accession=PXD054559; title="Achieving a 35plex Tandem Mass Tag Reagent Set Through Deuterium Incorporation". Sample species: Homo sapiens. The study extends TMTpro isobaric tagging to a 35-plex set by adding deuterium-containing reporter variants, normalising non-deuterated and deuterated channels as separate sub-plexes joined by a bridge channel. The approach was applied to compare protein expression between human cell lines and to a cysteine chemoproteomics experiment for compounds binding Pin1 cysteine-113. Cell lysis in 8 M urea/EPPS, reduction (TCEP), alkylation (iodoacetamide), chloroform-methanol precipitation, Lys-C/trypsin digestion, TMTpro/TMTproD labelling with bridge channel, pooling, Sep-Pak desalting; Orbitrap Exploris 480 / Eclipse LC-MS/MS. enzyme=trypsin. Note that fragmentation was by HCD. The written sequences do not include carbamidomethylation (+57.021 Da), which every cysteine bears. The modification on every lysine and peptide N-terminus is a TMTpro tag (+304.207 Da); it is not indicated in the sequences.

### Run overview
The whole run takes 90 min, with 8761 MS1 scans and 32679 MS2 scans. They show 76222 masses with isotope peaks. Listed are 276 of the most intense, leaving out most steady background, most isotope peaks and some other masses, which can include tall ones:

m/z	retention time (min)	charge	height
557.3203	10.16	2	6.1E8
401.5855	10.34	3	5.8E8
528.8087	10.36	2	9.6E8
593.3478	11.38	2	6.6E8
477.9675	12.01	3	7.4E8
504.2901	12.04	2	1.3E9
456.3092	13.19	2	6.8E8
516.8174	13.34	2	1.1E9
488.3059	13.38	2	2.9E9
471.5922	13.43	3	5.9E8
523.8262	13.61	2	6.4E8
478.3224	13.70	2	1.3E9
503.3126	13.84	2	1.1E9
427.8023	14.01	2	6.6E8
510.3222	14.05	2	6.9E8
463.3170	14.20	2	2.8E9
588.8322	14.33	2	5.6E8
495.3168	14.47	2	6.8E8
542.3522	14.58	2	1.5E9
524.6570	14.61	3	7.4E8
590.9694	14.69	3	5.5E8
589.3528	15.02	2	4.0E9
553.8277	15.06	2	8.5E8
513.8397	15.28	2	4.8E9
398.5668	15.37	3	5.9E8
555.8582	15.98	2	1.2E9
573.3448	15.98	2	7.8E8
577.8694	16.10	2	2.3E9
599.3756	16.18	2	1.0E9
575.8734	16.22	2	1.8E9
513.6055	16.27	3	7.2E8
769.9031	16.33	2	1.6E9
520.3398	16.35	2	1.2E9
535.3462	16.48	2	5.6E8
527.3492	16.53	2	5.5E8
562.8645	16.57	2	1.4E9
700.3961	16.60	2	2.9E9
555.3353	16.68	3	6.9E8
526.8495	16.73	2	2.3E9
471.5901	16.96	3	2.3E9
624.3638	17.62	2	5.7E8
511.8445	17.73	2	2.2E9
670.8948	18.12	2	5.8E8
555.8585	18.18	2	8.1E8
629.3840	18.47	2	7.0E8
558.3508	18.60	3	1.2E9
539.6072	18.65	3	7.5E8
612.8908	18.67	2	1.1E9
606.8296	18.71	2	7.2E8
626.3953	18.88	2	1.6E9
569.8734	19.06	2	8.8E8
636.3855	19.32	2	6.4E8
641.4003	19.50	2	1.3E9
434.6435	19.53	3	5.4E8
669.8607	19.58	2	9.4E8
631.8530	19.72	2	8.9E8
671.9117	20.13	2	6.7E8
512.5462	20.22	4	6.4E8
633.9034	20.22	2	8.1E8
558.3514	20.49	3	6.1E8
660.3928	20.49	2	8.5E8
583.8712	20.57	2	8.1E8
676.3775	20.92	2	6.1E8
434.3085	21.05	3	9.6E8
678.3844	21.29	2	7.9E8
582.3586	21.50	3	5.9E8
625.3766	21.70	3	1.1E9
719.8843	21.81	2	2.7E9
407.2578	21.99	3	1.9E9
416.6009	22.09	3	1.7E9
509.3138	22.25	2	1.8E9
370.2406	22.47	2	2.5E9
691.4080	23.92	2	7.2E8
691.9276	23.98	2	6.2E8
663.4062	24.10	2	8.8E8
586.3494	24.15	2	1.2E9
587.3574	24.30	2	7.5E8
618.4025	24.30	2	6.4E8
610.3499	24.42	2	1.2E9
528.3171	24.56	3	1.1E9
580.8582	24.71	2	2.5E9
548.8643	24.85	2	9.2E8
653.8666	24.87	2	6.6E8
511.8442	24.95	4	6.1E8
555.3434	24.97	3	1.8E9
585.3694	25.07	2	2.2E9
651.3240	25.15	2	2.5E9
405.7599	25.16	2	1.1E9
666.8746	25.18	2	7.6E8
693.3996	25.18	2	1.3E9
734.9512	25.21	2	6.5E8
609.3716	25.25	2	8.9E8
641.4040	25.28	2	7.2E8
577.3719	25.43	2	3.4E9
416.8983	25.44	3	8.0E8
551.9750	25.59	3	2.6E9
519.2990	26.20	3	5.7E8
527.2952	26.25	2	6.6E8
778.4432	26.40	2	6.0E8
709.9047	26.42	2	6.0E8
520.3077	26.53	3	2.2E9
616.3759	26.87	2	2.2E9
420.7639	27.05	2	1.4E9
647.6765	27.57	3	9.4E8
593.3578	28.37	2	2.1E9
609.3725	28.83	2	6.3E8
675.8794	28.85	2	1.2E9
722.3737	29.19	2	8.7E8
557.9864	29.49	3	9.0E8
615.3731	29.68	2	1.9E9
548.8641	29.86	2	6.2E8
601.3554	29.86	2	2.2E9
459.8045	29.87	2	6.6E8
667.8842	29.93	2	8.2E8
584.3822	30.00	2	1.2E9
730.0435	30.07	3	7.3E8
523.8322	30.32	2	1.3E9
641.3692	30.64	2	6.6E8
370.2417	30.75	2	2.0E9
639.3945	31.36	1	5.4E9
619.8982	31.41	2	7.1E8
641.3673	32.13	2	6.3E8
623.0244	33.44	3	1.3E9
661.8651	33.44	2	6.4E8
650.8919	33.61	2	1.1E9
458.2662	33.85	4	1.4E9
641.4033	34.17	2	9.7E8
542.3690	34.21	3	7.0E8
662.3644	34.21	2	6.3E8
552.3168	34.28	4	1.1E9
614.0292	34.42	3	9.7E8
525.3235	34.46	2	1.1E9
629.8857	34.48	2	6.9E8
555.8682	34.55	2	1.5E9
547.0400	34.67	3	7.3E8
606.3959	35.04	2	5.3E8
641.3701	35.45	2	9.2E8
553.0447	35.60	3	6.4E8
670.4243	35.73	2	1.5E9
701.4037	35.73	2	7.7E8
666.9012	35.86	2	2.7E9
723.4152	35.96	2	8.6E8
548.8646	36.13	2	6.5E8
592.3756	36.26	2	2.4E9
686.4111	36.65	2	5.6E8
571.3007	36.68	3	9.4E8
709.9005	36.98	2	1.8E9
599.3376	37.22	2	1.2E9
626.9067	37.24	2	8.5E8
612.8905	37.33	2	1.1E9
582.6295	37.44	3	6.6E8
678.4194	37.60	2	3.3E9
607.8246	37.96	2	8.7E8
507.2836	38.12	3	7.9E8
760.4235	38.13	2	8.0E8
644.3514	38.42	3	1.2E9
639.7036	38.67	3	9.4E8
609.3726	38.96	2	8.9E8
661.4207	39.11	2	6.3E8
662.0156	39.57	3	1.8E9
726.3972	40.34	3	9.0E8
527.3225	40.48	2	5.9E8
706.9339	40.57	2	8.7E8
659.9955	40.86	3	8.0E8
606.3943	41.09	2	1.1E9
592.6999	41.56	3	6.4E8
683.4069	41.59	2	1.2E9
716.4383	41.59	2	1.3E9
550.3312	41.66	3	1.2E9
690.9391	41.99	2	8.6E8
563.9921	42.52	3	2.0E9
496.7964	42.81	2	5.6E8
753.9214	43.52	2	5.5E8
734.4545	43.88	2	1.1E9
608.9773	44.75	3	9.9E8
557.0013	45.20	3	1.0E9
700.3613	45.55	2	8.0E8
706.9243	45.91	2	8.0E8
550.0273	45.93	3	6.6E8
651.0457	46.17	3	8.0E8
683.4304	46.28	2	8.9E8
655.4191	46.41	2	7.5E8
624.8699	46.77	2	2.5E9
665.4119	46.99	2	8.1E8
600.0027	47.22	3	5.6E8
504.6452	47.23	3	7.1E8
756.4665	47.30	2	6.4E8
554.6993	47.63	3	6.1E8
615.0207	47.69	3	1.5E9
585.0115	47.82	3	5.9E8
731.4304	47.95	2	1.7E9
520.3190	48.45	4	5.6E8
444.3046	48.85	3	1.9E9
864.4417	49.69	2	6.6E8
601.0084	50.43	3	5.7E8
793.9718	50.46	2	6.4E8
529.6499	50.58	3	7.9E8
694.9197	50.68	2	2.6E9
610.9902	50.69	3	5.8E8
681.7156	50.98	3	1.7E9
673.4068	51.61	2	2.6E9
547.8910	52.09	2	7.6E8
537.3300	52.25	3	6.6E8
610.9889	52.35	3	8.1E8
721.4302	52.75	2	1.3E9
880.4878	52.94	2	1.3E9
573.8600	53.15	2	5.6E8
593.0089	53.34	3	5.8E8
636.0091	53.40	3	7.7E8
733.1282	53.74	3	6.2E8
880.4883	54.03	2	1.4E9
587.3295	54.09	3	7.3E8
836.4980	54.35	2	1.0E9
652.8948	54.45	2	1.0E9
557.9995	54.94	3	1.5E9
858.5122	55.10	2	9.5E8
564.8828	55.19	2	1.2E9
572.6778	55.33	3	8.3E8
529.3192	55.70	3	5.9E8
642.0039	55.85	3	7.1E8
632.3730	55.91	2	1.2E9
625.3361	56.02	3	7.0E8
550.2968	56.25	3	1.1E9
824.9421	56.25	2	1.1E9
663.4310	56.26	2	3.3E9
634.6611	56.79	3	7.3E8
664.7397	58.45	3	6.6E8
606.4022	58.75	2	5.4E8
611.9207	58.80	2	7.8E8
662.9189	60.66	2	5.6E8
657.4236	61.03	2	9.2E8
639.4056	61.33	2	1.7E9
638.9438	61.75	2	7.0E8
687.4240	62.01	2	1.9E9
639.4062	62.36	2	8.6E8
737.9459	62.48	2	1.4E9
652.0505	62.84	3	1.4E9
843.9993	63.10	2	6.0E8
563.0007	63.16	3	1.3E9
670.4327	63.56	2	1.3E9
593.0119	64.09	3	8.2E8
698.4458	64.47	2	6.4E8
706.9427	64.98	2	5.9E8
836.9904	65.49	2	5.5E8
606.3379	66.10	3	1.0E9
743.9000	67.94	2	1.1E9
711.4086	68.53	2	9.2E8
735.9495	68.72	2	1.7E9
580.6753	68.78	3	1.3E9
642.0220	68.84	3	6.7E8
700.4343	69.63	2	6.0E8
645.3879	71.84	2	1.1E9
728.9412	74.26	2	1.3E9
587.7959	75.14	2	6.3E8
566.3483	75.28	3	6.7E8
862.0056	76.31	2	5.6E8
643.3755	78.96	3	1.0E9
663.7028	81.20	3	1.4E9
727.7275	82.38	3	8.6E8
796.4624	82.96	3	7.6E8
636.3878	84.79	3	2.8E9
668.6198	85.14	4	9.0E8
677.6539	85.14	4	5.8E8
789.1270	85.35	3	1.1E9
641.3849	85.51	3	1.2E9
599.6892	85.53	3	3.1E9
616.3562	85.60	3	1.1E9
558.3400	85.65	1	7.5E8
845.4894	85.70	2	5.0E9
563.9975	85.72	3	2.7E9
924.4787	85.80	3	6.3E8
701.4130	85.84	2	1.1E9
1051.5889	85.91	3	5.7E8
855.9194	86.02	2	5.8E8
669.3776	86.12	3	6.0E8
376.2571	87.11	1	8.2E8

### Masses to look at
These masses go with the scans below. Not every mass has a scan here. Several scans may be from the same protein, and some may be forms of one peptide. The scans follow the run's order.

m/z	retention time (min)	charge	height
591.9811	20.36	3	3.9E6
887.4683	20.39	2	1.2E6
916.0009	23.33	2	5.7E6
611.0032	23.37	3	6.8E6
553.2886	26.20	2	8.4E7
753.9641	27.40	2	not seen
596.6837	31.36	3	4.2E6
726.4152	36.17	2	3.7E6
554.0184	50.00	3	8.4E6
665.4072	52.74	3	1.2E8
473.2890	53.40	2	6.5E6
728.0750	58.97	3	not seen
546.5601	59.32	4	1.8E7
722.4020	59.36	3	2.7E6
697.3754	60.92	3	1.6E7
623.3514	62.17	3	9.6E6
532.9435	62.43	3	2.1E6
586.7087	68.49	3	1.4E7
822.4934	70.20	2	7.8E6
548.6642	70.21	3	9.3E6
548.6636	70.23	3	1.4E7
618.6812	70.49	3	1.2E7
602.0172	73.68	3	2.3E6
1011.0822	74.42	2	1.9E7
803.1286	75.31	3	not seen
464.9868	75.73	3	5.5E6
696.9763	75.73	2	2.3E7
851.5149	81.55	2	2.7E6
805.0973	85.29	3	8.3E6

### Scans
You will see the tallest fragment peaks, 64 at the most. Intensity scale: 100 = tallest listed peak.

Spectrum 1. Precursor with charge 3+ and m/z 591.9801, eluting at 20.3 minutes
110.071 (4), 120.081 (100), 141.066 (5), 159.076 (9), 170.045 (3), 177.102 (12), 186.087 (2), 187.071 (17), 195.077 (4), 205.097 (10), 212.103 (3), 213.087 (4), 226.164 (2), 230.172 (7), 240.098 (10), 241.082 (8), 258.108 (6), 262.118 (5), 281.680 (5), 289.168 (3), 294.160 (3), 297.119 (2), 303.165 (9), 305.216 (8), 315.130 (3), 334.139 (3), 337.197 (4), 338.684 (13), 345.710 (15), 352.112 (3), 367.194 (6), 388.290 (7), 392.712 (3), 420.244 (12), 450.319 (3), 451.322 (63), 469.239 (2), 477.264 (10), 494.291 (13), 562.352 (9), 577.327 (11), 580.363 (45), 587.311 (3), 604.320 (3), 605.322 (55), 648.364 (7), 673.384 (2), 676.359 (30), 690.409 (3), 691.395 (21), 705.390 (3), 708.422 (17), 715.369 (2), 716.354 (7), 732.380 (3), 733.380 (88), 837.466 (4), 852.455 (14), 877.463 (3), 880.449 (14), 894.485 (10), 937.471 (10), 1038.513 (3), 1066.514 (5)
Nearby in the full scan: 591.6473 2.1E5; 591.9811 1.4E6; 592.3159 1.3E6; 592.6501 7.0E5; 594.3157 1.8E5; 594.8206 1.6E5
Likeliest peptide: DGQAGFGEQEK (prob. 99%)
Ions assigned: 451.322 is y1 +K | 226.164 is y1^2+ | 580.363 is y2 +E | 708.422 is y3 +Q | 837.466 is y4 +E | 894.485 is y5 +G | 420.244 is b1 +D | 477.264 is b2 +G | 605.322 is b3 +Q | 676.359 is b4 +A | 733.380 is b5 +G | 880.449 is b6 +F | 937.471 is b7 +G | 1066.514 is b8 +E | 562.352 is y2-18 | 281.680 is y2-18^2+ | 690.409 is y3-18 | 691.395 is y3-17 | 345.710 is y3-18^2+ | 877.463 is y5-17 | 587.311 is b3-18 | 715.369 is b5-18 | 716.354 is b5-17 | 577.327 is a3 | 648.364 is a4 | 705.390 is a5 | 852.455 is a6 | 1038.513 is a8 | 159.076 is GE-28 internal | 177.102 is GF-28 internal | 186.087 is GQ internal | 187.071 is GE internal | 205.097 is GF internal | 240.098 is EQ-18 internal | 258.108 is EQ internal | 262.118 is GFG internal | 297.119 is GEQ-18 internal | 315.130 is GEQ internal | 334.139 is FGE internal | 120.081 is imm(F) | 305.216 is intact tag

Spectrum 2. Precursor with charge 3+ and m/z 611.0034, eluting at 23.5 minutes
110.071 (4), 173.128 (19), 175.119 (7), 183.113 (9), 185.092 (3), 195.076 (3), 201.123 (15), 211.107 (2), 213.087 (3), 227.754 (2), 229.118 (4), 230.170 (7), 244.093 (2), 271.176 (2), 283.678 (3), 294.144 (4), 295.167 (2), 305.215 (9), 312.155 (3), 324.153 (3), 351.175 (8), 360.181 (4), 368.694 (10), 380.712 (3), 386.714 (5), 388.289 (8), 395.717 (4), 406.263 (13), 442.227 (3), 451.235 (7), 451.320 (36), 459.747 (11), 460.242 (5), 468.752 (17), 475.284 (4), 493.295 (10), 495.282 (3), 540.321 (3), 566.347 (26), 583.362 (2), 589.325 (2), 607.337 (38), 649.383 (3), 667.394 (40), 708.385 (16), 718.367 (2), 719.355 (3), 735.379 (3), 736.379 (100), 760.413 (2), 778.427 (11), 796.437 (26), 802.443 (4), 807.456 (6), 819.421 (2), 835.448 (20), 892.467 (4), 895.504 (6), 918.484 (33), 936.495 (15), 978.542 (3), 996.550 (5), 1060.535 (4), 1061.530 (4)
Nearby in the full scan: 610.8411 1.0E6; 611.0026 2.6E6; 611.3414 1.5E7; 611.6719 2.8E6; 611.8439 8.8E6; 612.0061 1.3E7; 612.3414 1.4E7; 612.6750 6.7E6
Likeliest peptide: TSNEVTVETDK (prob. 99%)
Ions assigned: 451.320 is y1 +K | 566.347 is y2 +D | 283.678 is y2^2+ | 667.394 is y3 +T | 796.437 is y4 +E | 895.504 is y5 +V | 996.550 is y6 +T | 406.263 is b1 +T | 493.295 is b2 +S | 607.337 is b3 +N | 736.379 is b4 +E | 835.448 is b5 +V | 936.495 is b6 +T | 649.383 is y3-18 | 778.427 is y4-18 | 978.542 is y6-18 | 475.284 is b2-18 | 589.325 is b3-18 | 718.367 is b4-18 | 719.355 is b4-17 | 918.484 is b6-18 | 708.385 is a4 | 807.456 is a5 | 173.128 is VT-28 internal | 183.113 is VT-18 internal | 201.123 is VT internal | 211.107 is EV-18 internal | 229.118 is EV internal | 244.093 is NE internal | 305.215 is intact tag

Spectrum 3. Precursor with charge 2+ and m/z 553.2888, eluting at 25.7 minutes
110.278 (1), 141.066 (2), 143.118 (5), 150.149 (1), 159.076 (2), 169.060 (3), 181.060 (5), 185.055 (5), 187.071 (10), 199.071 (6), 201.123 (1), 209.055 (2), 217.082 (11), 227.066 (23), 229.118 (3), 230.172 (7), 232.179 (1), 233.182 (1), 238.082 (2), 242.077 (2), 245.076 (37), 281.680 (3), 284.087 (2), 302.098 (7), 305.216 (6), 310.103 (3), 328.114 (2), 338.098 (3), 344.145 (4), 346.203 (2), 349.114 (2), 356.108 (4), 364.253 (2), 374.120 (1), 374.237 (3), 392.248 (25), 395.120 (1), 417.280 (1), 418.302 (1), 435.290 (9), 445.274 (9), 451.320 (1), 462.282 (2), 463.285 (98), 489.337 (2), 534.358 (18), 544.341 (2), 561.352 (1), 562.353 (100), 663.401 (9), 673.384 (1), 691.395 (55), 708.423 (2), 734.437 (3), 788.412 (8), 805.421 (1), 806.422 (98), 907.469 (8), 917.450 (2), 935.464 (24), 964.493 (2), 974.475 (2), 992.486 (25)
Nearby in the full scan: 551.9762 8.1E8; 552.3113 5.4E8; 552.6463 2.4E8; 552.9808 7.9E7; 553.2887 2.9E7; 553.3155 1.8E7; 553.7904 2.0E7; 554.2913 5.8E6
Likeliest peptide: unassigned

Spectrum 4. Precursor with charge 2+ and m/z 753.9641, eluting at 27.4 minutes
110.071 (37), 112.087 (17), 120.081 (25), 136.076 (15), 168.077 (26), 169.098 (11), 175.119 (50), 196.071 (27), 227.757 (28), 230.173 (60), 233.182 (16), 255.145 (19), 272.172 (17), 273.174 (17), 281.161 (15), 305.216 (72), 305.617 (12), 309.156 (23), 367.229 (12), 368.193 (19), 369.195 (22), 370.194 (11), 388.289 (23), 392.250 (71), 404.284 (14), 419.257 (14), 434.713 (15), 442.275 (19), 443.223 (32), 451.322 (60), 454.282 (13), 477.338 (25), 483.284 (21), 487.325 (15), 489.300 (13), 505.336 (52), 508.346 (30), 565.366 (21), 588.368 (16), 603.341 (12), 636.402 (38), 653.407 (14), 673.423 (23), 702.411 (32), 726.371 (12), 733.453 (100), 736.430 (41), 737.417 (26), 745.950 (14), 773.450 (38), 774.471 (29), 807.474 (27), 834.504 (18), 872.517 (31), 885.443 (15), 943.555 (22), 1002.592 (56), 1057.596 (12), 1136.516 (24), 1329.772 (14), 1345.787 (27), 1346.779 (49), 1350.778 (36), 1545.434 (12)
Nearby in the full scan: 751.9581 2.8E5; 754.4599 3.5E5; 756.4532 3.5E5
Likeliest peptide: SLPATPQGK (prob. 99%)
Ions assigned: 451.322 is y1 +K | 508.346 is y2 +G | 636.402 is y3 +Q | 733.453 is y4 +P | 367.229 is y4^2+ | 834.504 is y5 +T | 1002.592 is y7 +PA | 392.250 is b1 +S | 505.336 is b2 +L | 673.423 is b4 +PA | 774.471 is b5 +T | 487.325 is b2-18 | 477.338 is a2 | 305.216 is intact tag

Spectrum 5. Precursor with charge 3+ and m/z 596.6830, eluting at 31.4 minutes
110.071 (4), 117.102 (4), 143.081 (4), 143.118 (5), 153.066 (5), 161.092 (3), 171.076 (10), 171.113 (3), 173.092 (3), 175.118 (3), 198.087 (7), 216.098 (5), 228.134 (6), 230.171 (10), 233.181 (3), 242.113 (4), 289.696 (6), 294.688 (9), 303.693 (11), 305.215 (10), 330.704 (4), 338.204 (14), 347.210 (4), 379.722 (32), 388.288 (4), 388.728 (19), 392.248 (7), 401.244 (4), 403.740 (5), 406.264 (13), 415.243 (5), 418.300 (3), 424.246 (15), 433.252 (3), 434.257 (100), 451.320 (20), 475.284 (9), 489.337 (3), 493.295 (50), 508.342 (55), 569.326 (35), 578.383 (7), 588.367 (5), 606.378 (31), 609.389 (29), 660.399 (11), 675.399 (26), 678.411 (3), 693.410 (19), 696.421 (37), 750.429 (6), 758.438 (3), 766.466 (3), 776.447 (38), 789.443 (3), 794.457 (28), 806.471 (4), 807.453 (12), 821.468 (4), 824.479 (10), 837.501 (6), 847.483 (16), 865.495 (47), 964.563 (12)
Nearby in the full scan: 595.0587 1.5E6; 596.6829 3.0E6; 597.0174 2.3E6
Likeliest peptide: STISTAVQSTGK (prob. 99%)
Ions assigned: 451.320 is y1 +K | 508.342 is y2 +G | 609.389 is y3 +T | 696.421 is y4 +S | 824.479 is y5 +Q | 392.248 is b1 +S | 493.295 is b2 +T | 606.378 is b3 +I | 693.410 is b4 +S | 794.457 is b5 +T | 865.495 is b6 +A | 964.563 is b7 +V | 678.411 is y4-18 | 806.471 is y5-18 | 807.453 is y5-17 | 403.740 is y5-18^2+ | 475.284 is b2-18 | 588.367 is b3-18 | 675.399 is b4-18 | 776.447 is b5-18 | 847.483 is b6-18 | 578.383 is a3 | 766.466 is a5 | 837.501 is a6 | 143.118 is AV-28 internal | 171.113 is AV internal | 173.092 is TA internal | 198.087 is QS-18 internal | 216.098 is QS internal | 228.134 is VQ internal | 305.215 is intact tag

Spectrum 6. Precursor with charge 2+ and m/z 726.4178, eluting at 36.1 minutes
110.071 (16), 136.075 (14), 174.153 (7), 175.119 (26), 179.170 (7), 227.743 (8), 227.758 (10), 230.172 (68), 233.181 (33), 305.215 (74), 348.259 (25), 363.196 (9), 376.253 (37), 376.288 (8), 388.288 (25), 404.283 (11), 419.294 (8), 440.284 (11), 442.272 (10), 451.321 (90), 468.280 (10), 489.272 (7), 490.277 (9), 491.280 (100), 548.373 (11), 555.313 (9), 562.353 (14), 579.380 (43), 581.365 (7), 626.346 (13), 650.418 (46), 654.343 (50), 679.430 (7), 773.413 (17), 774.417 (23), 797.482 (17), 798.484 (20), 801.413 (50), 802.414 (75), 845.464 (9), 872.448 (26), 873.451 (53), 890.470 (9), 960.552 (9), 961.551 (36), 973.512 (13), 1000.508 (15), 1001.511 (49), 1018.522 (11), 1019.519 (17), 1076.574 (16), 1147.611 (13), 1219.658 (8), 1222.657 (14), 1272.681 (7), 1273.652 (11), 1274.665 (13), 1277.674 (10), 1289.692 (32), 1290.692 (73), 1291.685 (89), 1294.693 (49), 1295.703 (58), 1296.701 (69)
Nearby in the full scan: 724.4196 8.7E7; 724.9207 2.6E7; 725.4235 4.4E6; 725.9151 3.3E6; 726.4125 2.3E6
Likeliest peptide: ADYFAQK isolated at M+1 (prob. 99%)
Ions assigned: 451.321 is y1 +K | 579.380 is y2 +Q | 650.418 is y3 +A | 797.482 is y4 +F | 960.552 is y5 +Y | 376.253 is b1 +A | 491.280 is b2 +D | 654.343 is b3 +Y | 801.413 is b4 +F | 872.448 is b5 +A | 1000.508 is b6 +Q | 562.353 is y2-17 | 348.259 is a1 | 626.346 is a3 | 773.413 is a4 | 136.075 is imm(Y) | 305.215 is intact tag | 774.417 is a4 iso1 | 798.484 is y4 iso1 | 802.414 is b4 iso1 | 873.451 is b5 iso1 | 961.551 is y5 iso1 | 1001.511 is b6 iso1

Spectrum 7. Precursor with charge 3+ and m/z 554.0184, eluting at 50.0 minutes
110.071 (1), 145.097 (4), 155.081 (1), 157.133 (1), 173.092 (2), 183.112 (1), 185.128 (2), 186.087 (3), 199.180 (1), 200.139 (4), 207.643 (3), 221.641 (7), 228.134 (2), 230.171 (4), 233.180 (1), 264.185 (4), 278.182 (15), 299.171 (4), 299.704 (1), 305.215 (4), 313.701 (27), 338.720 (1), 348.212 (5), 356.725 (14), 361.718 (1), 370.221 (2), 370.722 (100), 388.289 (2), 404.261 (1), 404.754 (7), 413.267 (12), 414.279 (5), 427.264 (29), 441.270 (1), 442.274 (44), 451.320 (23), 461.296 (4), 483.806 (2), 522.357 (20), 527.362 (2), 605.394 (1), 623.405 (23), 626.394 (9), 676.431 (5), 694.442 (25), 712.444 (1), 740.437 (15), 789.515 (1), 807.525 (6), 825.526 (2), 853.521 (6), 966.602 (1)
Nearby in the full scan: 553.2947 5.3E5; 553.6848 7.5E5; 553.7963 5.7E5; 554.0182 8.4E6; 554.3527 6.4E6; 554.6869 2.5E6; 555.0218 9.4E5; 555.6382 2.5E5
Likeliest peptide: HIANLLATAK (prob. 99%)
Ions assigned: 451.320 is y1 +K | 522.357 is y2 +A | 623.405 is y3 +T | 694.442 is y4 +A | 807.525 is y5 +L | 442.274 is b1 +H | 221.641 is b1^2+ | 278.182 is b2^2+ +I | 626.394 is b3 +A | 313.701 is b3^2+ | 740.437 is b4 +N | 370.722 is b4^2+ | 853.521 is b5 +L | 427.264 is b5^2+ | 966.602 is b6 +L | 483.806 is b6^2+ | 605.394 is y3-18 | 676.431 is y4-18 | 338.720 is y4-18^2+ | 789.515 is y5-18 | 361.718 is b4-18^2+ | 414.279 is a1 | 527.362 is a2 | 712.444 is a4 | 825.526 is a5 | 145.097 is AT-28 internal | 155.081 is AT-18 internal | 157.133 is IA-28 internal | 173.092 is AT internal | 185.128 is IA internal | 186.087 is AN internal | 200.139 is NL-28 internal | 228.134 is NL internal | 299.171 is IAN internal | 110.071 is imm(H) | 305.215 is intact tag

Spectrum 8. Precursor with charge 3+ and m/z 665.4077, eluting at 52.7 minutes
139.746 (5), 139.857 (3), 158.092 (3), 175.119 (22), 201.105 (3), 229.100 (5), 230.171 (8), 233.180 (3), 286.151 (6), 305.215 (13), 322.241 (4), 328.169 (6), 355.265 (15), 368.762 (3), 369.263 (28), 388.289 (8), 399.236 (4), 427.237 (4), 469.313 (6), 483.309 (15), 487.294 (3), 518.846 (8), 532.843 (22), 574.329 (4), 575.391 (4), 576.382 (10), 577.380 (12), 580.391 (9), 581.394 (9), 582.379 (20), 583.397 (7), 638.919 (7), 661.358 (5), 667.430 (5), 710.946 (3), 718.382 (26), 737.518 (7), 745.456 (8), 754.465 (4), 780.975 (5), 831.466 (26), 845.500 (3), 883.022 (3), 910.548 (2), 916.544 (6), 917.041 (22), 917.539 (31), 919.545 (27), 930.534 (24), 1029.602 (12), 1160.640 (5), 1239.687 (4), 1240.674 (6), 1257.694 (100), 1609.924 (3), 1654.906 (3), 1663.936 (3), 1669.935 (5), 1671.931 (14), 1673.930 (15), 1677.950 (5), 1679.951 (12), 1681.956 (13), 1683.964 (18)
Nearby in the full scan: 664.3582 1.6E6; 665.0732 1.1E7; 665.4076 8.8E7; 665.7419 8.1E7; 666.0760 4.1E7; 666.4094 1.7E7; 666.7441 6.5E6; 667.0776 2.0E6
Likeliest peptide: KPMVVLGSSALQR (prob. 99%)
Ions assigned: 175.119 is y1 +R | 487.294 is y4 +ALQ | 574.329 is y5 +S | 661.358 is y6 +S | 718.382 is y7 +G | 831.466 is y8 +L | 930.534 is y9 +V | 1029.602 is y10 +V | 1160.640 is y11 +M | 1257.694 is y12 +P | 737.518 is b1 +K | 369.263 is b1^2+ | 483.309 is b3^2+ +PM | 532.843 is b4^2+ +V | 582.379 is b5^2+ +V | 638.919 is b6^2+ +L | 667.430 is b7^2+ +G | 710.946 is b8^2+ +S | 754.465 is b9^2+ +S | 910.548 is b12^2+ +ALQ | 158.092 is y1-17 | 286.151 is y2-17 | 399.236 is y3-17 | 1239.687 is y12-18 | 1240.674 is y12-17 | 745.456 is b9-18^2+ | 780.975 is b10-18^2+ | 201.105 is PM-28 internal | 229.100 is PM internal | 328.169 is PMV internal | 427.237 is PMVV internal | 305.215 is intact tag

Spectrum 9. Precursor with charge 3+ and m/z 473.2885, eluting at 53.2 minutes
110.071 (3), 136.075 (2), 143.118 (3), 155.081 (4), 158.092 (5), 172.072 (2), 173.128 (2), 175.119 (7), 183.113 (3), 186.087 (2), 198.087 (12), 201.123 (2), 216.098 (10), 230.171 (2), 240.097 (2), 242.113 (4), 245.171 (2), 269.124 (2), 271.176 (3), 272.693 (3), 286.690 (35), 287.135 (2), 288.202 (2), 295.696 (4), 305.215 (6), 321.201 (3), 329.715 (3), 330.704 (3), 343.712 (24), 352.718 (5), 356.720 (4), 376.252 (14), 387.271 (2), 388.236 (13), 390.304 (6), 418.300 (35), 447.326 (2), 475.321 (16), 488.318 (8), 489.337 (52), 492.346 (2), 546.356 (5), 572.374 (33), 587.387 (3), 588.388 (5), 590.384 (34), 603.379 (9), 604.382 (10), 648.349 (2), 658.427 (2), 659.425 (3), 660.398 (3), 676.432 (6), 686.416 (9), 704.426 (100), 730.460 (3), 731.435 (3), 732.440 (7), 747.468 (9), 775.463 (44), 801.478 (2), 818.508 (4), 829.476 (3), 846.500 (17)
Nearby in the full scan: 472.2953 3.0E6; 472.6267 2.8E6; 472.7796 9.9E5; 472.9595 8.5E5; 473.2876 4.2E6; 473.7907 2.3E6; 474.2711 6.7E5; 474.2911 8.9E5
Likeliest peptide: unidentified

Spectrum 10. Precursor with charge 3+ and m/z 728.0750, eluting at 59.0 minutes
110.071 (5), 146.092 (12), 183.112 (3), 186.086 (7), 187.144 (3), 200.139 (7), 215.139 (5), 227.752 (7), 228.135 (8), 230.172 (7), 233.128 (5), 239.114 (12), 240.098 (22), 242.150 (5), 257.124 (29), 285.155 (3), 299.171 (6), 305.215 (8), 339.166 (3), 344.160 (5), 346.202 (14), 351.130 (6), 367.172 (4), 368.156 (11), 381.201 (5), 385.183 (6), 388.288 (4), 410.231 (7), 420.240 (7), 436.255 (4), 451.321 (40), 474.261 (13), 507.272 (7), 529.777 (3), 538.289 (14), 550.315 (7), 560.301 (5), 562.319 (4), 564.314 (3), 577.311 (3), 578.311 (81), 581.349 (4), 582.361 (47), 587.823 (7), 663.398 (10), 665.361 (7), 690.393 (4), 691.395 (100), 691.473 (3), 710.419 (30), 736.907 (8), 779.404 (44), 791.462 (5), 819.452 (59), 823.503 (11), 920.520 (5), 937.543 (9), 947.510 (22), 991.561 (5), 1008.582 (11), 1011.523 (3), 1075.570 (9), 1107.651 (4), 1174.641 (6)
Likeliest peptide: DSAIQQQVANLQMK (prob. 99%)
Ions assigned: 451.321 is y1 +K | 582.361 is y2 +M | 710.419 is y3 +Q | 823.503 is y4 +L | 937.543 is y5 +N | 1008.582 is y6 +A | 1107.651 is y7 +V | 420.240 is b1 +D | 507.272 is b2 +S | 578.311 is b3 +A | 691.395 is b4 +I | 819.452 is b5 +Q | 947.510 is b6 +Q | 1075.570 is b7 +Q | 1174.641 is b8 +V | 920.520 is y5-17 | 991.561 is y6-17 | 560.301 is b3-18 | 550.315 is a3 | 663.398 is a4 | 791.462 is a5 | 186.086 is AN internal | 200.139 is QV-28 internal | 228.135 is QV internal | 242.150 is IQ internal | 257.124 is QQ internal | 285.155 is VAN internal | 299.171 is QVA internal | 385.183 is QQQ internal | 305.215 is intact tag

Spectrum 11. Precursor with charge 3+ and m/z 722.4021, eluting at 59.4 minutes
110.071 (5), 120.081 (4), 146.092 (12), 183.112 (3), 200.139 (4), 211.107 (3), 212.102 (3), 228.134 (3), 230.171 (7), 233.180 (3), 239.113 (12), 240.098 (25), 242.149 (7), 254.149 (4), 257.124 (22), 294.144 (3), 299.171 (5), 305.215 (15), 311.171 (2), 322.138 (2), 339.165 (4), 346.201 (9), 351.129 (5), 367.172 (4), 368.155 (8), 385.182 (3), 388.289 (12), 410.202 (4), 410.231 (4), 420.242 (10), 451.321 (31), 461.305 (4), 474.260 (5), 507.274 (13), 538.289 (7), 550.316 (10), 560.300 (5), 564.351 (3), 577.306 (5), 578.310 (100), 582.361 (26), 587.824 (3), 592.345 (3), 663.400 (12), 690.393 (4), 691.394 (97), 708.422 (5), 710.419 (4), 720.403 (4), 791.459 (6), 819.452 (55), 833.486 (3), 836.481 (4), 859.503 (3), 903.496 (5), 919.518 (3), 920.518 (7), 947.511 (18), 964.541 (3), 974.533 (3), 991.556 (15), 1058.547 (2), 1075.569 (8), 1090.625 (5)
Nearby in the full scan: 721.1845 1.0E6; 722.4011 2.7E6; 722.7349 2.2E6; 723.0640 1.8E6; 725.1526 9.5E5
Compared with scan 10, the neutral mass is about 17.02 Da lighter. Shared peaks include scan 10's b3, b4, b5, b6, b7, y1, y2 and y3. Moved by the same mass: scan 10's y5 to 920.518, y6 to 991.556, y7 to 1090.625.
Likeliest peptide: DSAIQQQVAN(-17.03)LQMK (prob. 70%); else anything else (prob. 30%)
Ions assigned: 451.321 is y1 +K | 582.361 is y2 +M | 710.419 is y3 +Q | 920.518 is y5 +N(-17.03)L | 991.556 is y6 +A | 1090.625 is y7 +V | 420.242 is b1 +D | 507.274 is b2 +S | 578.310 is b3 +A | 691.394 is b4 +I | 819.452 is b5 +Q | 947.511 is b6 +Q | 1075.569 is b7 +Q | 564.351 is y2-18 | 903.496 is y5-17 | 974.533 is y6-17 | 560.300 is b3-18 | 1058.547 is b7-17 | 550.316 is a3 | 663.400 is a4 | 791.459 is a5 | 919.518 is a6 | 183.112 is N(-17.03)L-28 internal | 200.139 is QV-28 internal | 211.107 is N(-17.03)L internal | 228.134 is QV internal | 242.149 is IQ internal | 257.124 is QQ internal | 299.171 is QVA internal | 339.165 is N(-17.03)LQ internal | 385.182 is QQQ internal | 410.202 is AN(-17.03)LQ internal | 305.215 is intact tag

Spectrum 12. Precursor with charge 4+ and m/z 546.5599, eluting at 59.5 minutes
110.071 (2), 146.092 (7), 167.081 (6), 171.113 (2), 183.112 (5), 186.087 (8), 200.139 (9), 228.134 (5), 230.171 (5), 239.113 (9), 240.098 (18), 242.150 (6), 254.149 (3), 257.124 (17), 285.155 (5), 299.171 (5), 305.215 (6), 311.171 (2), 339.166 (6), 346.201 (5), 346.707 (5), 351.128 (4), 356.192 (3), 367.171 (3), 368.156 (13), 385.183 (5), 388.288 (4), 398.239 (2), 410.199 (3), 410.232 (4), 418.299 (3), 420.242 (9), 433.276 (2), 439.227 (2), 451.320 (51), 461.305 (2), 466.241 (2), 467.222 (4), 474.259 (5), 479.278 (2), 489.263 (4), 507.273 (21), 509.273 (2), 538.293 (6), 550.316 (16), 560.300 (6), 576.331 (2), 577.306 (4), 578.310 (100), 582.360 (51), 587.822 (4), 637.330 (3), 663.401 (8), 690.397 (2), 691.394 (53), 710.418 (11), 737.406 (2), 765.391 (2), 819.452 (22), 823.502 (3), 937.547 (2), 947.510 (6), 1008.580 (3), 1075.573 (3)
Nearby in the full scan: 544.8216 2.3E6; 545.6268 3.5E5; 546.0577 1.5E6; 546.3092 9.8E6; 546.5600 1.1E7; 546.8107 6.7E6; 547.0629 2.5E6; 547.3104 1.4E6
Likeliest peptide: DSAIQQQVANLQMK isolated at M+1 (prob. 99%)
Ions assigned: 451.320 is y1 +K | 582.360 is y2 +M | 710.418 is y3 +Q | 823.502 is y4 +L | 937.547 is y5 +N | 1008.580 is y6 +A | 420.242 is b1 +D | 507.273 is b2 +S | 578.310 is b3 +A | 691.394 is b4 +I | 819.452 is b5 +Q | 947.510 is b6 +Q | 1075.573 is b7 +Q | 489.263 is b2-18 | 560.300 is b3-18 | 479.278 is a2 | 550.316 is a3 | 663.401 is a4 | 171.113 is VA internal | 186.087 is AN internal | 200.139 is QV-28 internal | 228.134 is QV internal | 242.150 is IQ internal | 257.124 is QQ internal | 285.155 is VAN internal | 299.171 is QVA internal | 356.192 is QQV internal | 385.183 is QQQ internal | 398.239 is VANL internal | 305.215 is intact tag

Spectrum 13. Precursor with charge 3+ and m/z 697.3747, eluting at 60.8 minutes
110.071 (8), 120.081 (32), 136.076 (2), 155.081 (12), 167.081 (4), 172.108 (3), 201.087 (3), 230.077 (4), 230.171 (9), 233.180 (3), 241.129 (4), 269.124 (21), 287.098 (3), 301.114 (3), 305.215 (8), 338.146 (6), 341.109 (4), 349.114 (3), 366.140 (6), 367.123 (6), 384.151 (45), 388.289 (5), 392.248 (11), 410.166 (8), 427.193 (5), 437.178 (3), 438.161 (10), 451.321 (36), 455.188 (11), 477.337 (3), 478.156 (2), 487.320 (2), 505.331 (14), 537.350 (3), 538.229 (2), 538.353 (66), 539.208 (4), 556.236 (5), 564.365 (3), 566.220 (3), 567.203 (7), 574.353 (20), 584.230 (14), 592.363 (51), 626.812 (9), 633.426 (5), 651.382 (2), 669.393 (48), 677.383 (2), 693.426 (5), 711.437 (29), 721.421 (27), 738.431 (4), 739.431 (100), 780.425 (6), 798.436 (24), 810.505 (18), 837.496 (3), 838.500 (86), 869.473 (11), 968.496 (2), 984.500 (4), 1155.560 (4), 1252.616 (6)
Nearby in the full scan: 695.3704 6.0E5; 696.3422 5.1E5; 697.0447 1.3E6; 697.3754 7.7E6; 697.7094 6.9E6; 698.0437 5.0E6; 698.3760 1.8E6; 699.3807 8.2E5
Likeliest peptide: SLSFVPGNDAEMSK (prob. 99%)
Ions assigned: 451.321 is y1 +K | 538.353 is y2 +S | 669.393 is y3 +M | 798.436 is y4 +E | 869.473 is y5 +A | 984.500 is y6 +D | 1155.560 is y8 +GN | 1252.616 is y9 +P | 626.812 is y9^2+ | 392.248 is b1 +S | 505.331 is b2 +L | 592.363 is b3 +S | 739.431 is b4 +F | 838.500 is b5 +V | 651.382 is y3-18 | 780.425 is y4-18 | 487.320 is b2-18 | 574.353 is b3-18 | 721.421 is b4-18 | 477.337 is a2 | 564.365 is a3 | 711.437 is a4 | 810.505 is a5 | 155.081 is PG internal | 201.087 is AE internal | 230.077 is ND internal | 269.124 is PGN internal | 287.098 is GND internal | 301.114 is NDA internal | 384.151 is PGND internal | 455.188 is PGNDA internal | 584.230 is PGNDAE internal | 120.081 is imm(F) | 305.215 is intact tag

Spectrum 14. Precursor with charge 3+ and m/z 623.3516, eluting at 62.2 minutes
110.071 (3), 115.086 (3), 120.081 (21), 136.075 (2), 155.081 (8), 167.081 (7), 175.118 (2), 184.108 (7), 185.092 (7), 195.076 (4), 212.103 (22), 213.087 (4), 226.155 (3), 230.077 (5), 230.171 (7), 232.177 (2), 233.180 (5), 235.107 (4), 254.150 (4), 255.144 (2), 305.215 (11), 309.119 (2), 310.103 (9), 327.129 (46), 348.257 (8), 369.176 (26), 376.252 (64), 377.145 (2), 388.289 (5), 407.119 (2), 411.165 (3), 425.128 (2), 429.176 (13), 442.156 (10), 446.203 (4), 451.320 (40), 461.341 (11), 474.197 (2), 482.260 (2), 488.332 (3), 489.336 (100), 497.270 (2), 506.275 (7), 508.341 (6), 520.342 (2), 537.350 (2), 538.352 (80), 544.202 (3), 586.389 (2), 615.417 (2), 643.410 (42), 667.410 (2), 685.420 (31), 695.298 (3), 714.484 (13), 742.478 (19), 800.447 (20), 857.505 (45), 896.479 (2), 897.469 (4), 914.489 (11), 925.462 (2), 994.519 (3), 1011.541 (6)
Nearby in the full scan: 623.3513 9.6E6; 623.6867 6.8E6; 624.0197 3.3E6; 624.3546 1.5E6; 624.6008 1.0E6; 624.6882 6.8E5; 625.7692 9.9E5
Likeliest peptide: ALPGVDPNDFSK (prob. 99%)
Ions assigned: 451.320 is y1 +K | 538.352 is y2 +S | 685.420 is y3 +F | 800.447 is y4 +D | 914.489 is y5 +N | 1011.541 is y6 +P | 506.275 is y6^2+ | 376.252 is b1 +A | 489.336 is b2 +L | 586.389 is b3 +P | 643.410 is b4 +G | 742.478 is b5 +V | 857.505 is b6 +D | 520.342 is y2-18 | 667.410 is y3-18 | 896.479 is y5-18 | 897.469 is y5-17 | 994.519 is y6-17 | 497.270 is y6-18^2+ | 348.257 is a1 | 461.341 is a2 | 615.417 is a4 | 714.484 is a5 | 155.081 is PG internal | 184.108 is PN-28 internal | 185.092 is DP-28 internal | 212.103 is PN internal | 213.087 is DP internal | 230.077 is ND internal | 235.107 is FS internal | 254.150 is PGV internal | 327.129 is DPN internal | 369.176 is PGVD internal | 377.145 is NDF internal | 442.156 is DPND internal | 474.197 is PNDF internal | 120.081 is imm(F) | 305.215 is intact tag

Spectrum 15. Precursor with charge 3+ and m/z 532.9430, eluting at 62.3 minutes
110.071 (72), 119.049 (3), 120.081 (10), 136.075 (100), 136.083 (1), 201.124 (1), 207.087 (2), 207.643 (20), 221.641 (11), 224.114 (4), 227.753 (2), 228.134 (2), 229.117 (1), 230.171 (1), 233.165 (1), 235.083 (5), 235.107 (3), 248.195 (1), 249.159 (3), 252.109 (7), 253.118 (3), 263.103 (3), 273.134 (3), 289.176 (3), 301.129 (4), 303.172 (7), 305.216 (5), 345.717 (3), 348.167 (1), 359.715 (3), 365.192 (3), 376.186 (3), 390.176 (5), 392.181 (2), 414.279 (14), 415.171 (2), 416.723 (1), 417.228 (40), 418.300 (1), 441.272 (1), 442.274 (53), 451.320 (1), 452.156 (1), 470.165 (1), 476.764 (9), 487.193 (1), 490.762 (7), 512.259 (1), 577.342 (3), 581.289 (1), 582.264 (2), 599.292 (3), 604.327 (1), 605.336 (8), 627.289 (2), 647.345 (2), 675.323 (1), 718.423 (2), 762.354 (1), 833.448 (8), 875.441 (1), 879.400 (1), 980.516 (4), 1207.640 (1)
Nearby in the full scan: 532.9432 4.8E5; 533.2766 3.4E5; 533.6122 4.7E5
Likeliest peptide: HYLDFINHYA (prob. 99%)
Ions assigned: 253.118 is y2 +YA | 390.176 is y3 +H | 879.400 is y7 | 442.274 is b1 +H | 221.641 is b1^2+ | 605.336 is b2 +Y | 303.172 is b2^2+ | 718.423 is b3 +L | 359.715 is b3^2+ | 833.448 is b4 +D | 417.228 is b4^2+ | 980.516 is b5 +F | 490.762 is b5^2+ | 1207.640 is b7 +IN | 604.327 is b7^2+ | 235.107 is y2-18 | 487.193 is y4-17 | 414.279 is a1 | 577.342 is a2 | 201.124 is LD-28 internal | 224.114 is NH-28 internal | 228.134 is IN internal | 229.117 is LD internal | 252.109 is NH internal | 263.103 is DF internal | 273.134 is HY-28 internal | 301.129 is HY internal | 365.192 is INH internal | 376.186 is LDF internal | 392.181 is YLD internal | 415.171 is NHY internal | 512.259 is FINH internal | 110.071 is imm(H) | 120.081 is imm(F) | 136.075 is imm(Y) | 305.216 is intact tag

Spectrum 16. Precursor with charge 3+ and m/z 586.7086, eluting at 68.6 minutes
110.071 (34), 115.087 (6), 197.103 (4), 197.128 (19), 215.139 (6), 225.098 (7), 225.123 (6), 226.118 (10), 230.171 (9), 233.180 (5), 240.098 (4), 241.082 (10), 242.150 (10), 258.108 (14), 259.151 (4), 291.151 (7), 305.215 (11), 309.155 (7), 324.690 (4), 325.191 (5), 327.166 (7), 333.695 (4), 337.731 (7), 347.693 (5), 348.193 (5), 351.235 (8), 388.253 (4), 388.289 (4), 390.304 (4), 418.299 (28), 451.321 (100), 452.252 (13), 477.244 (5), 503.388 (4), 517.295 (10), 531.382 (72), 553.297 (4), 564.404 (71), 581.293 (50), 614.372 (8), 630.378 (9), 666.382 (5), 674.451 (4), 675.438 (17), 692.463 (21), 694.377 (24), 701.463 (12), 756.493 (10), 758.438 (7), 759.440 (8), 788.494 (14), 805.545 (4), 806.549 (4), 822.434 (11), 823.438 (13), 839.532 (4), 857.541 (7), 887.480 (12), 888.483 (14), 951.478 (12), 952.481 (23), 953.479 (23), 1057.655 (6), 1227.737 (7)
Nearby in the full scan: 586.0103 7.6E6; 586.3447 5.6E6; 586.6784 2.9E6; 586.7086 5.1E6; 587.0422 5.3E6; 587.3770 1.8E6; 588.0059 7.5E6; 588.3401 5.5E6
Likeliest peptide: LIPQTLSHLK (prob. 99%)
Ions assigned: 451.321 is y1 +K | 564.404 is y2 +L | 701.463 is y3 +H | 351.235 is y3^2+ | 788.494 is y4 +S | 1227.737 is y8 | 614.372 is y8^2+ | 418.299 is b1 +L | 531.382 is b2 +I | 756.493 is b4 +PQ | 857.541 is b5 +T | 1057.655 is b7 +LS | 839.532 is b5-18 | 390.304 is a1 | 503.388 is a2 | 197.103 is SH-28 internal | 197.128 is TL-18 internal | 215.139 is TL internal | 225.098 is SH internal | 226.118 is PQ internal | 309.155 is PQT-18 internal | 327.166 is PQT internal | 110.071 is imm(H) | 305.215 is intact tag

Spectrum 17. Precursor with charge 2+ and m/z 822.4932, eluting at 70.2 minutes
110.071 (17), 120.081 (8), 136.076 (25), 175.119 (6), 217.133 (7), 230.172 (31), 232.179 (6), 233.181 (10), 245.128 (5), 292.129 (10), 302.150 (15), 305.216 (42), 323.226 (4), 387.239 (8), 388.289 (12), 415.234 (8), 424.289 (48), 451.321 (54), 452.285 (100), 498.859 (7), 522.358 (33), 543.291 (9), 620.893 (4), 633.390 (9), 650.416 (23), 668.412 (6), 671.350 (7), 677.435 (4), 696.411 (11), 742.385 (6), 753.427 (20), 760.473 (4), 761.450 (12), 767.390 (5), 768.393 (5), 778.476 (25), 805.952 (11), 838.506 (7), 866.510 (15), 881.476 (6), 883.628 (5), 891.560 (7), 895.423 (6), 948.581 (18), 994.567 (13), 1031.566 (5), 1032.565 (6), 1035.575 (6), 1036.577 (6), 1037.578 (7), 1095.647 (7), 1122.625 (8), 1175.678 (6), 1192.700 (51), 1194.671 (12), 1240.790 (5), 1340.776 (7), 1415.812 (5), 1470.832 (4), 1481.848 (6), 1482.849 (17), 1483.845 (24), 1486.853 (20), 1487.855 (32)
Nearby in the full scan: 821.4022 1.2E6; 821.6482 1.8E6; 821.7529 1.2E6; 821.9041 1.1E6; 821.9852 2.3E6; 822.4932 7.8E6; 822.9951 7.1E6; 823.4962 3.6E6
Likeliest peptide: FPFGIQQAK (prob. 99%)
Ions assigned: 451.321 is y1 +K | 522.358 is y2 +A | 650.416 is y3 +Q | 778.476 is y4 +Q | 891.560 is y5 +I | 948.581 is y6 +G | 1095.647 is y7 +F | 1192.700 is y8 +P | 452.285 is b1 +F | 696.411 is b3 +PF | 753.427 is b4 +G | 866.510 is b5 +I | 994.567 is b6 +Q | 1122.625 is b7 +Q | 633.390 is y3-17 | 761.450 is y4-17 | 1175.678 is y8-17 | 424.289 is a1 | 668.412 is a3 | 217.133 is PF-28 internal | 245.128 is PF internal | 302.150 is PFG internal | 415.234 is PFGI internal | 543.291 is PFGIQ internal | 671.350 is PFGIQQ internal | 120.081 is imm(F) | 305.216 is intact tag

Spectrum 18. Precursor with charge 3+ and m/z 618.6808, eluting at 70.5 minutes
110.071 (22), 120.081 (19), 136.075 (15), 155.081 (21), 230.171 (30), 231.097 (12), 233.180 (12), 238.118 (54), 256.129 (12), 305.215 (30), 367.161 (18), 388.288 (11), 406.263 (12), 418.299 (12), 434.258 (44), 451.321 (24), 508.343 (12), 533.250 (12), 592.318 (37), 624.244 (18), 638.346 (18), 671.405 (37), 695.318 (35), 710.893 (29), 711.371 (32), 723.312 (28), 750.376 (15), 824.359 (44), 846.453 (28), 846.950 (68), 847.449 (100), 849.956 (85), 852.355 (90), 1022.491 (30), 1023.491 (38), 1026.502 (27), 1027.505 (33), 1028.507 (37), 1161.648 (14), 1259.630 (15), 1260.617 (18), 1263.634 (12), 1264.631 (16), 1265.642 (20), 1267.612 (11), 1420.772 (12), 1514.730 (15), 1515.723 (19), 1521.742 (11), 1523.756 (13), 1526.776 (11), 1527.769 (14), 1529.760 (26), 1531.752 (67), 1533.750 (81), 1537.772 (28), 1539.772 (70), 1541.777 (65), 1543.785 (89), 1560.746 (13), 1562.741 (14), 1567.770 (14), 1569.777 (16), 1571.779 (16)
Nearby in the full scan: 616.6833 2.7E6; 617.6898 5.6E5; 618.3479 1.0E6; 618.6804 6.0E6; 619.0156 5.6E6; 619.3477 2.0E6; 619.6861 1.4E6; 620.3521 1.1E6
Likeliest peptide: EFGPVVIDYGK plus a sodium ion in place of a proton (+21.982 Da), site not determined (prob. 40%); else anything else (prob. 60%)
Ions assigned: 451.321 is y1 +K | 508.343 is y2 +G | 671.405 is y3 +Y | 1420.772 is y10 | 710.893 is y10^2+ | 434.258 is b1 +E | 638.346 is b3 +FG | 406.263 is a1 | 120.081 is imm(F) | 136.075 is imm(Y) | 305.215 is intact tag

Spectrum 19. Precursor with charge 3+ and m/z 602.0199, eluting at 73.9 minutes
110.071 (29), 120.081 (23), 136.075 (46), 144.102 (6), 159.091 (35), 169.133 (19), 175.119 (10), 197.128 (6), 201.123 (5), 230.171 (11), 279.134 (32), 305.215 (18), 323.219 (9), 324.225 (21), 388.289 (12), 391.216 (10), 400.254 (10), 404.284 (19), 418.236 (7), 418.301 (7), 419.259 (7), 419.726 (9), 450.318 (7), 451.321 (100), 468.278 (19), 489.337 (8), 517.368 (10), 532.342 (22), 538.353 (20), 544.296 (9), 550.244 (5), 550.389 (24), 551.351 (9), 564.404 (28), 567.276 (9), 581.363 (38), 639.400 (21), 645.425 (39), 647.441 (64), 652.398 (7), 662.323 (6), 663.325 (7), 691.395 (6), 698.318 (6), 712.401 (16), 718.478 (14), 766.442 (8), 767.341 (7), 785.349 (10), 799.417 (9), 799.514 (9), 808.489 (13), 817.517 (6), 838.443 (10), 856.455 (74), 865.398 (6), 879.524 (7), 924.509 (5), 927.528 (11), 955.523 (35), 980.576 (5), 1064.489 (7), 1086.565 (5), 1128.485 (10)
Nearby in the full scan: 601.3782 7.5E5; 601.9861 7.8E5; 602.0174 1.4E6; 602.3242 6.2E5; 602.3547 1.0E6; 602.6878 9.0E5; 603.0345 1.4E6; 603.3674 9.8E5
Likeliest peptide: YLMSGVMAPVK (prob. 99%)
Ions assigned: 451.321 is y1 +K | 550.389 is y2 +V | 647.441 is y3 +P | 324.225 is y3^2+ | 718.478 is y4 +A | 468.278 is b1 +Y | 581.363 is b2 +L | 712.401 is b3 +M | 856.455 is b5 +SG | 955.523 is b6 +V | 1086.565 is b7 +M | 838.443 is b5-18 | 927.528 is a6 | 169.133 is PV-28 internal | 197.128 is PV internal | 136.075 is imm(Y) | 305.215 is intact tag

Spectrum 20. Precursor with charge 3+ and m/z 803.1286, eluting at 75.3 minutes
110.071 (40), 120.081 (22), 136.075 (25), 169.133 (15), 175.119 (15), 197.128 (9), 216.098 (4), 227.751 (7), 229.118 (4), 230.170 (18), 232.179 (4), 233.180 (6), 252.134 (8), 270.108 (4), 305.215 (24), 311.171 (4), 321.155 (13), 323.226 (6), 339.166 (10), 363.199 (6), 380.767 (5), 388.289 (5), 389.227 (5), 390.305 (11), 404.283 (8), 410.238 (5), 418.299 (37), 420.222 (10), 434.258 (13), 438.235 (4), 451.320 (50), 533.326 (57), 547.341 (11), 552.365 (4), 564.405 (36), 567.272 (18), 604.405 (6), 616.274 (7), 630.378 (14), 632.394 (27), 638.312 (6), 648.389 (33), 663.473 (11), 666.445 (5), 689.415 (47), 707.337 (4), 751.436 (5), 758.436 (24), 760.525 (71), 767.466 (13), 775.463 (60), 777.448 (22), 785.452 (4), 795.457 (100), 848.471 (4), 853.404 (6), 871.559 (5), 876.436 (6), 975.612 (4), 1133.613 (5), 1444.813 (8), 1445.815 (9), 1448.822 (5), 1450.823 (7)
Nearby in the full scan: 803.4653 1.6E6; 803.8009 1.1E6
Likeliest peptide: EITFPPGSVEASQPVLK (prob. 99%)
Ions assigned: 451.320 is y1 +K | 564.405 is y2 +L | 663.473 is y3 +V | 760.525 is y4 +P | 380.767 is y4^2+ | 975.612 is y6 +SQ | 758.436 is y12^2+ | 434.258 is b1 +E | 547.341 is b2 +I | 648.389 is b3 +T | 795.457 is b4 +F | 1133.613 is b8 | 871.559 is y5-17 | 630.378 is b3-18 | 777.448 is b4-18 | 767.466 is a4 | 169.133 is PV-28 internal | 197.128 is PV internal | 216.098 is SQ internal | 229.118 is VE internal | 252.134 is PPG internal | 339.166 is PPGS internal | 438.235 is PPGSV internal | 120.081 is imm(F) | 305.215 is intact tag

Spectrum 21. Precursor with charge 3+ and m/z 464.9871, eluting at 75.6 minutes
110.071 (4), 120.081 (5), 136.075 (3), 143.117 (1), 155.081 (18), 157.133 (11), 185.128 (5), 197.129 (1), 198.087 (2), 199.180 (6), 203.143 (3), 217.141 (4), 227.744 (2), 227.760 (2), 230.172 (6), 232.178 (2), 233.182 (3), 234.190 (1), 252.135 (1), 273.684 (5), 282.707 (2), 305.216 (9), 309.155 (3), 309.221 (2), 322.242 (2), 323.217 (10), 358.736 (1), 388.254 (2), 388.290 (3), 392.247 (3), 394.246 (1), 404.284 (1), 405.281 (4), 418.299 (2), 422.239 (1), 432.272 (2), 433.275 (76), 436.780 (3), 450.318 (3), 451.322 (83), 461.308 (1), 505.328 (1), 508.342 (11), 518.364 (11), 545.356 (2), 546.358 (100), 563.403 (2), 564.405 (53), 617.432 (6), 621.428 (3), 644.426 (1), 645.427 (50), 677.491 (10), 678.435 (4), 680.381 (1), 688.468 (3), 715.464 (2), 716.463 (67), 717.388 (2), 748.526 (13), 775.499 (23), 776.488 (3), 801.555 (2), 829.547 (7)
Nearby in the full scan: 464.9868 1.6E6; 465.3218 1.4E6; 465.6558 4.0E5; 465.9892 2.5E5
Likeliest peptide: QLVALLK (prob. 90%); else QLVAILK (prob. 10%)
Leucine and isoleucine cannot be told apart here.
Ions assigned (best match): 451.322 is y1 +K | 564.405 is y2 +L | 282.707 is y2^2+ | 677.491 is y3 +L | 748.526 is y4 +A | 433.275 is b1 +Q | 546.358 is b2 +L | 645.427 is b3 +V | 716.463 is b4 +A | 829.547 is b5 +L | 405.281 is a1 | 518.364 is a2 | 617.432 is a3 | 688.468 is a4 | 801.555 is a5 | 157.133 is AL-28 internal | 185.128 is AL internal | 305.216 is intact tag

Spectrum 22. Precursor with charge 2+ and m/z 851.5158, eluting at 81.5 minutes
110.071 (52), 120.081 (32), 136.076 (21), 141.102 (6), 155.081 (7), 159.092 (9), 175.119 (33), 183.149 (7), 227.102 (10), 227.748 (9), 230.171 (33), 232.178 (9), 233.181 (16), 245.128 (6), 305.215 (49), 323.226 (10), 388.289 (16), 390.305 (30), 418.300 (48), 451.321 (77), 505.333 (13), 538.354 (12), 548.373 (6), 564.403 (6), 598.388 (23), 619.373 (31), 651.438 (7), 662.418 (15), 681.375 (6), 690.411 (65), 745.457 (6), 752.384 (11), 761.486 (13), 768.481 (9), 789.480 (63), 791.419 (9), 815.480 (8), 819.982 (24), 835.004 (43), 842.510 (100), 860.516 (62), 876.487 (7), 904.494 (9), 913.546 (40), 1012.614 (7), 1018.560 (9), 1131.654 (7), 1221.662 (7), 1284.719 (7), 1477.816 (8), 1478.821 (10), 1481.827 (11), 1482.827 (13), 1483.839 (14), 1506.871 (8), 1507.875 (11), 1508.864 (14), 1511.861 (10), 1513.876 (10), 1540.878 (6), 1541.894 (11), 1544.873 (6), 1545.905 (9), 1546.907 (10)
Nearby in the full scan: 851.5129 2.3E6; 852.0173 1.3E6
Likeliest peptide: ISNAVAPFFK (prob. 99%)
Ions assigned: 451.321 is y1 +K | 598.388 is y2 +F | 745.457 is y3 +F | 842.510 is y4 +P | 913.546 is y5 +A | 1012.614 is y6 +V | 1284.719 is y9 +SNA | 418.300 is b1 +I | 505.333 is b2 +S | 619.373 is b3 +N | 690.411 is b4 +A | 789.480 is b5 +V | 860.516 is b6 +A | 390.305 is a1 | 662.418 is a4 | 761.486 is a5 | 245.128 is PF internal | 120.081 is imm(F) | 305.215 is intact tag

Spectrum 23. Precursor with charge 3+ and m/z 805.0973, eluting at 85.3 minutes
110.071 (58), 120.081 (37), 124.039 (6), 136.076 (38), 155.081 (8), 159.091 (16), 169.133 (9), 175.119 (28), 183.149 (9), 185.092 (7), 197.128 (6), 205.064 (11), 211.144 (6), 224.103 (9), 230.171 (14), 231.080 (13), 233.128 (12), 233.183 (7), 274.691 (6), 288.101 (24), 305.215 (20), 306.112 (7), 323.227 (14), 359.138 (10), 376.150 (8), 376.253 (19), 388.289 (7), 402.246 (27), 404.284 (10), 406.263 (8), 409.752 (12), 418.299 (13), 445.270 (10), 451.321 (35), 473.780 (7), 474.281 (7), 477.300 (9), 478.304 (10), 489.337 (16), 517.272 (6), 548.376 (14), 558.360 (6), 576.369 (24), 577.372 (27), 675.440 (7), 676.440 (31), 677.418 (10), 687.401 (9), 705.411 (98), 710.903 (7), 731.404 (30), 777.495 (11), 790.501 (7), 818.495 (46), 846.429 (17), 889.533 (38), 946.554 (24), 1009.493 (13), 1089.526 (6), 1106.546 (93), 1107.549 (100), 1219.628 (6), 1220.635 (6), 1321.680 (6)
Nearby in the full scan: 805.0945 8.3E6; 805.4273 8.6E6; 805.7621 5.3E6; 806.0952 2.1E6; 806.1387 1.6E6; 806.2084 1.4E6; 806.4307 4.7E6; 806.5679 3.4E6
Likeliest peptide: ALSEIAGM(+15.99)TLPYDTLDQVR (prob. 90%)
Ions assigned: 175.119 is y1 +R | 402.246 is y3 +QV | 517.272 is y4 +D | 731.404 is y6 +TL | 846.429 is y7 +D | 1009.493 is y8 +Y | 1106.546 is y9 +P | 1219.628 is y10 +L | 376.253 is b1 +A | 489.337 is b2 +L | 576.369 is b3 +S | 705.411 is b4 +E | 818.495 is b5 +I | 889.533 is b6 +A | 946.554 is b7 +G | 1089.526 is y9-17 | 558.360 is b3-18 | 687.401 is b4-18 | 548.376 is a3 | 677.418 is a4 | 790.501 is a5 | 183.149 is LP-28 internal | 205.064 is GM(+15.99) internal | 211.144 is LP internal | 288.101 is GM(+15.99)T-18 internal | 306.112 is GM(+15.99)T internal | 376.150 is PYD internal | 136.076 is imm(Y) | 305.215 is intact tag | 1107.549 is y9 iso1 | 1220.635 is y10 iso1

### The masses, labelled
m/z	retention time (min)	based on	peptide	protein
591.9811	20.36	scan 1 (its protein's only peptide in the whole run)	DGQAGFGEQEK	UNC13B (rests on one peptide)
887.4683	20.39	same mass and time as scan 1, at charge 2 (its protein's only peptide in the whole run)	DGQAGFGEQEK	UNC13B (rests on one peptide)
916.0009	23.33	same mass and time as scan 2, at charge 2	TSNEVTVETDK	FAM114A2
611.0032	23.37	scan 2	TSNEVTVETDK	FAM114A2
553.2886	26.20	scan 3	no label	-
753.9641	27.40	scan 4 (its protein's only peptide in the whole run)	SLPATPQGK	CHAF1A (rests on one peptide)
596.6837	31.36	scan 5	STISTAVQSTGK	FAM114A2
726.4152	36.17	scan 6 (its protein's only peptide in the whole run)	ADYFAQK isolated at M+1	MAPKAP1 (rests on one peptide)
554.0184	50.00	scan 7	HIANLLATAK	NUDT12
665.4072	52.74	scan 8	KPMVVLGSSALQR	NDUFS1
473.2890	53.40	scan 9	no label	-
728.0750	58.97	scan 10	DSAIQQQVANLQMK	DYNC1H1
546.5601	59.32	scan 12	DSAIQQQVANLQMK isolated at M+1	DYNC1H1
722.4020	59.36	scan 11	DSAIQQQVAN(-17.03)LQMK (uncertain)	DYNC1H1, if the peptide is right
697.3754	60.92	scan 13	SLSFVPGNDAEMSK	ARID1B
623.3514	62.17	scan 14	ALPGVDPNDFSK	PSME4
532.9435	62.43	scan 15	HYLDFINHYA	DYNC1H1
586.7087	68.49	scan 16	LIPQTLSHLK	DYNC1H1
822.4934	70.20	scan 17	FPFGIQQAK	ARID1B
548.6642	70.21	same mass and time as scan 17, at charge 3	FPFGIQQAK	ARID1B
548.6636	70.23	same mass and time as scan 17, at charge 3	FPFGIQQAK	ARID1B
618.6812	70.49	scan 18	EFGPVVIDYGK, carrying a sodium ion in place of a proton (+21.982 Da) at an undetermined site (only a guess)	DYNC1H1, if the peptide is right
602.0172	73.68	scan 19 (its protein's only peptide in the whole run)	YLMSGVMAPVK	GBA2 (rests on one peptide)
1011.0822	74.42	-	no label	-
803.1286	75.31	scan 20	EITFPPGSVEASQPVLK	ARID1B
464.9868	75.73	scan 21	QLVALLK	EPN2 (or a close relative)
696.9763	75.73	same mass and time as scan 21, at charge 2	QLVALLK	EPN2 (or a close relative)
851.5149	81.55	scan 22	ISNAVAPFFK	DYNC1H1
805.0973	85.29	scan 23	ALSEIAGM(+15.99)TLPYDTLDQVR	NDUFS1

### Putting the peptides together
- Scans 2 and 5: 2 peptides of Protein FAM114A2 (FAM114A2, Q9NRY5). These scans cover residues 156-167 and 223-233 of its 505 residues.
- Scans 8 and 23: 2 peptides of NADH-ubiquinone oxidoreductase 75 kDa subunit, mitochondrial (NDUFS1, P28331). These scans cover residues 471-483 and 625-643 of its 727 residues.
- Scans 10, 12, 15, 16 and 22: 4 peptides of Cytoplasmic dynein 1 heavy chain 1 (DYNC1H1, Q14204). These scans cover residues 153-162, 1229-1242, 3175-3184 and 4390-4399 of its 4646 residues. Scans 11 and 18 may belong here too.
- Scans 13, 17 and 20: 3 peptides of AT-rich interactive domain-containing protein 1B (ARID1B, Q8NFD5). These scans cover residues 1675-1691, 1973-1981 and 2024-2037 of its 2319 residues.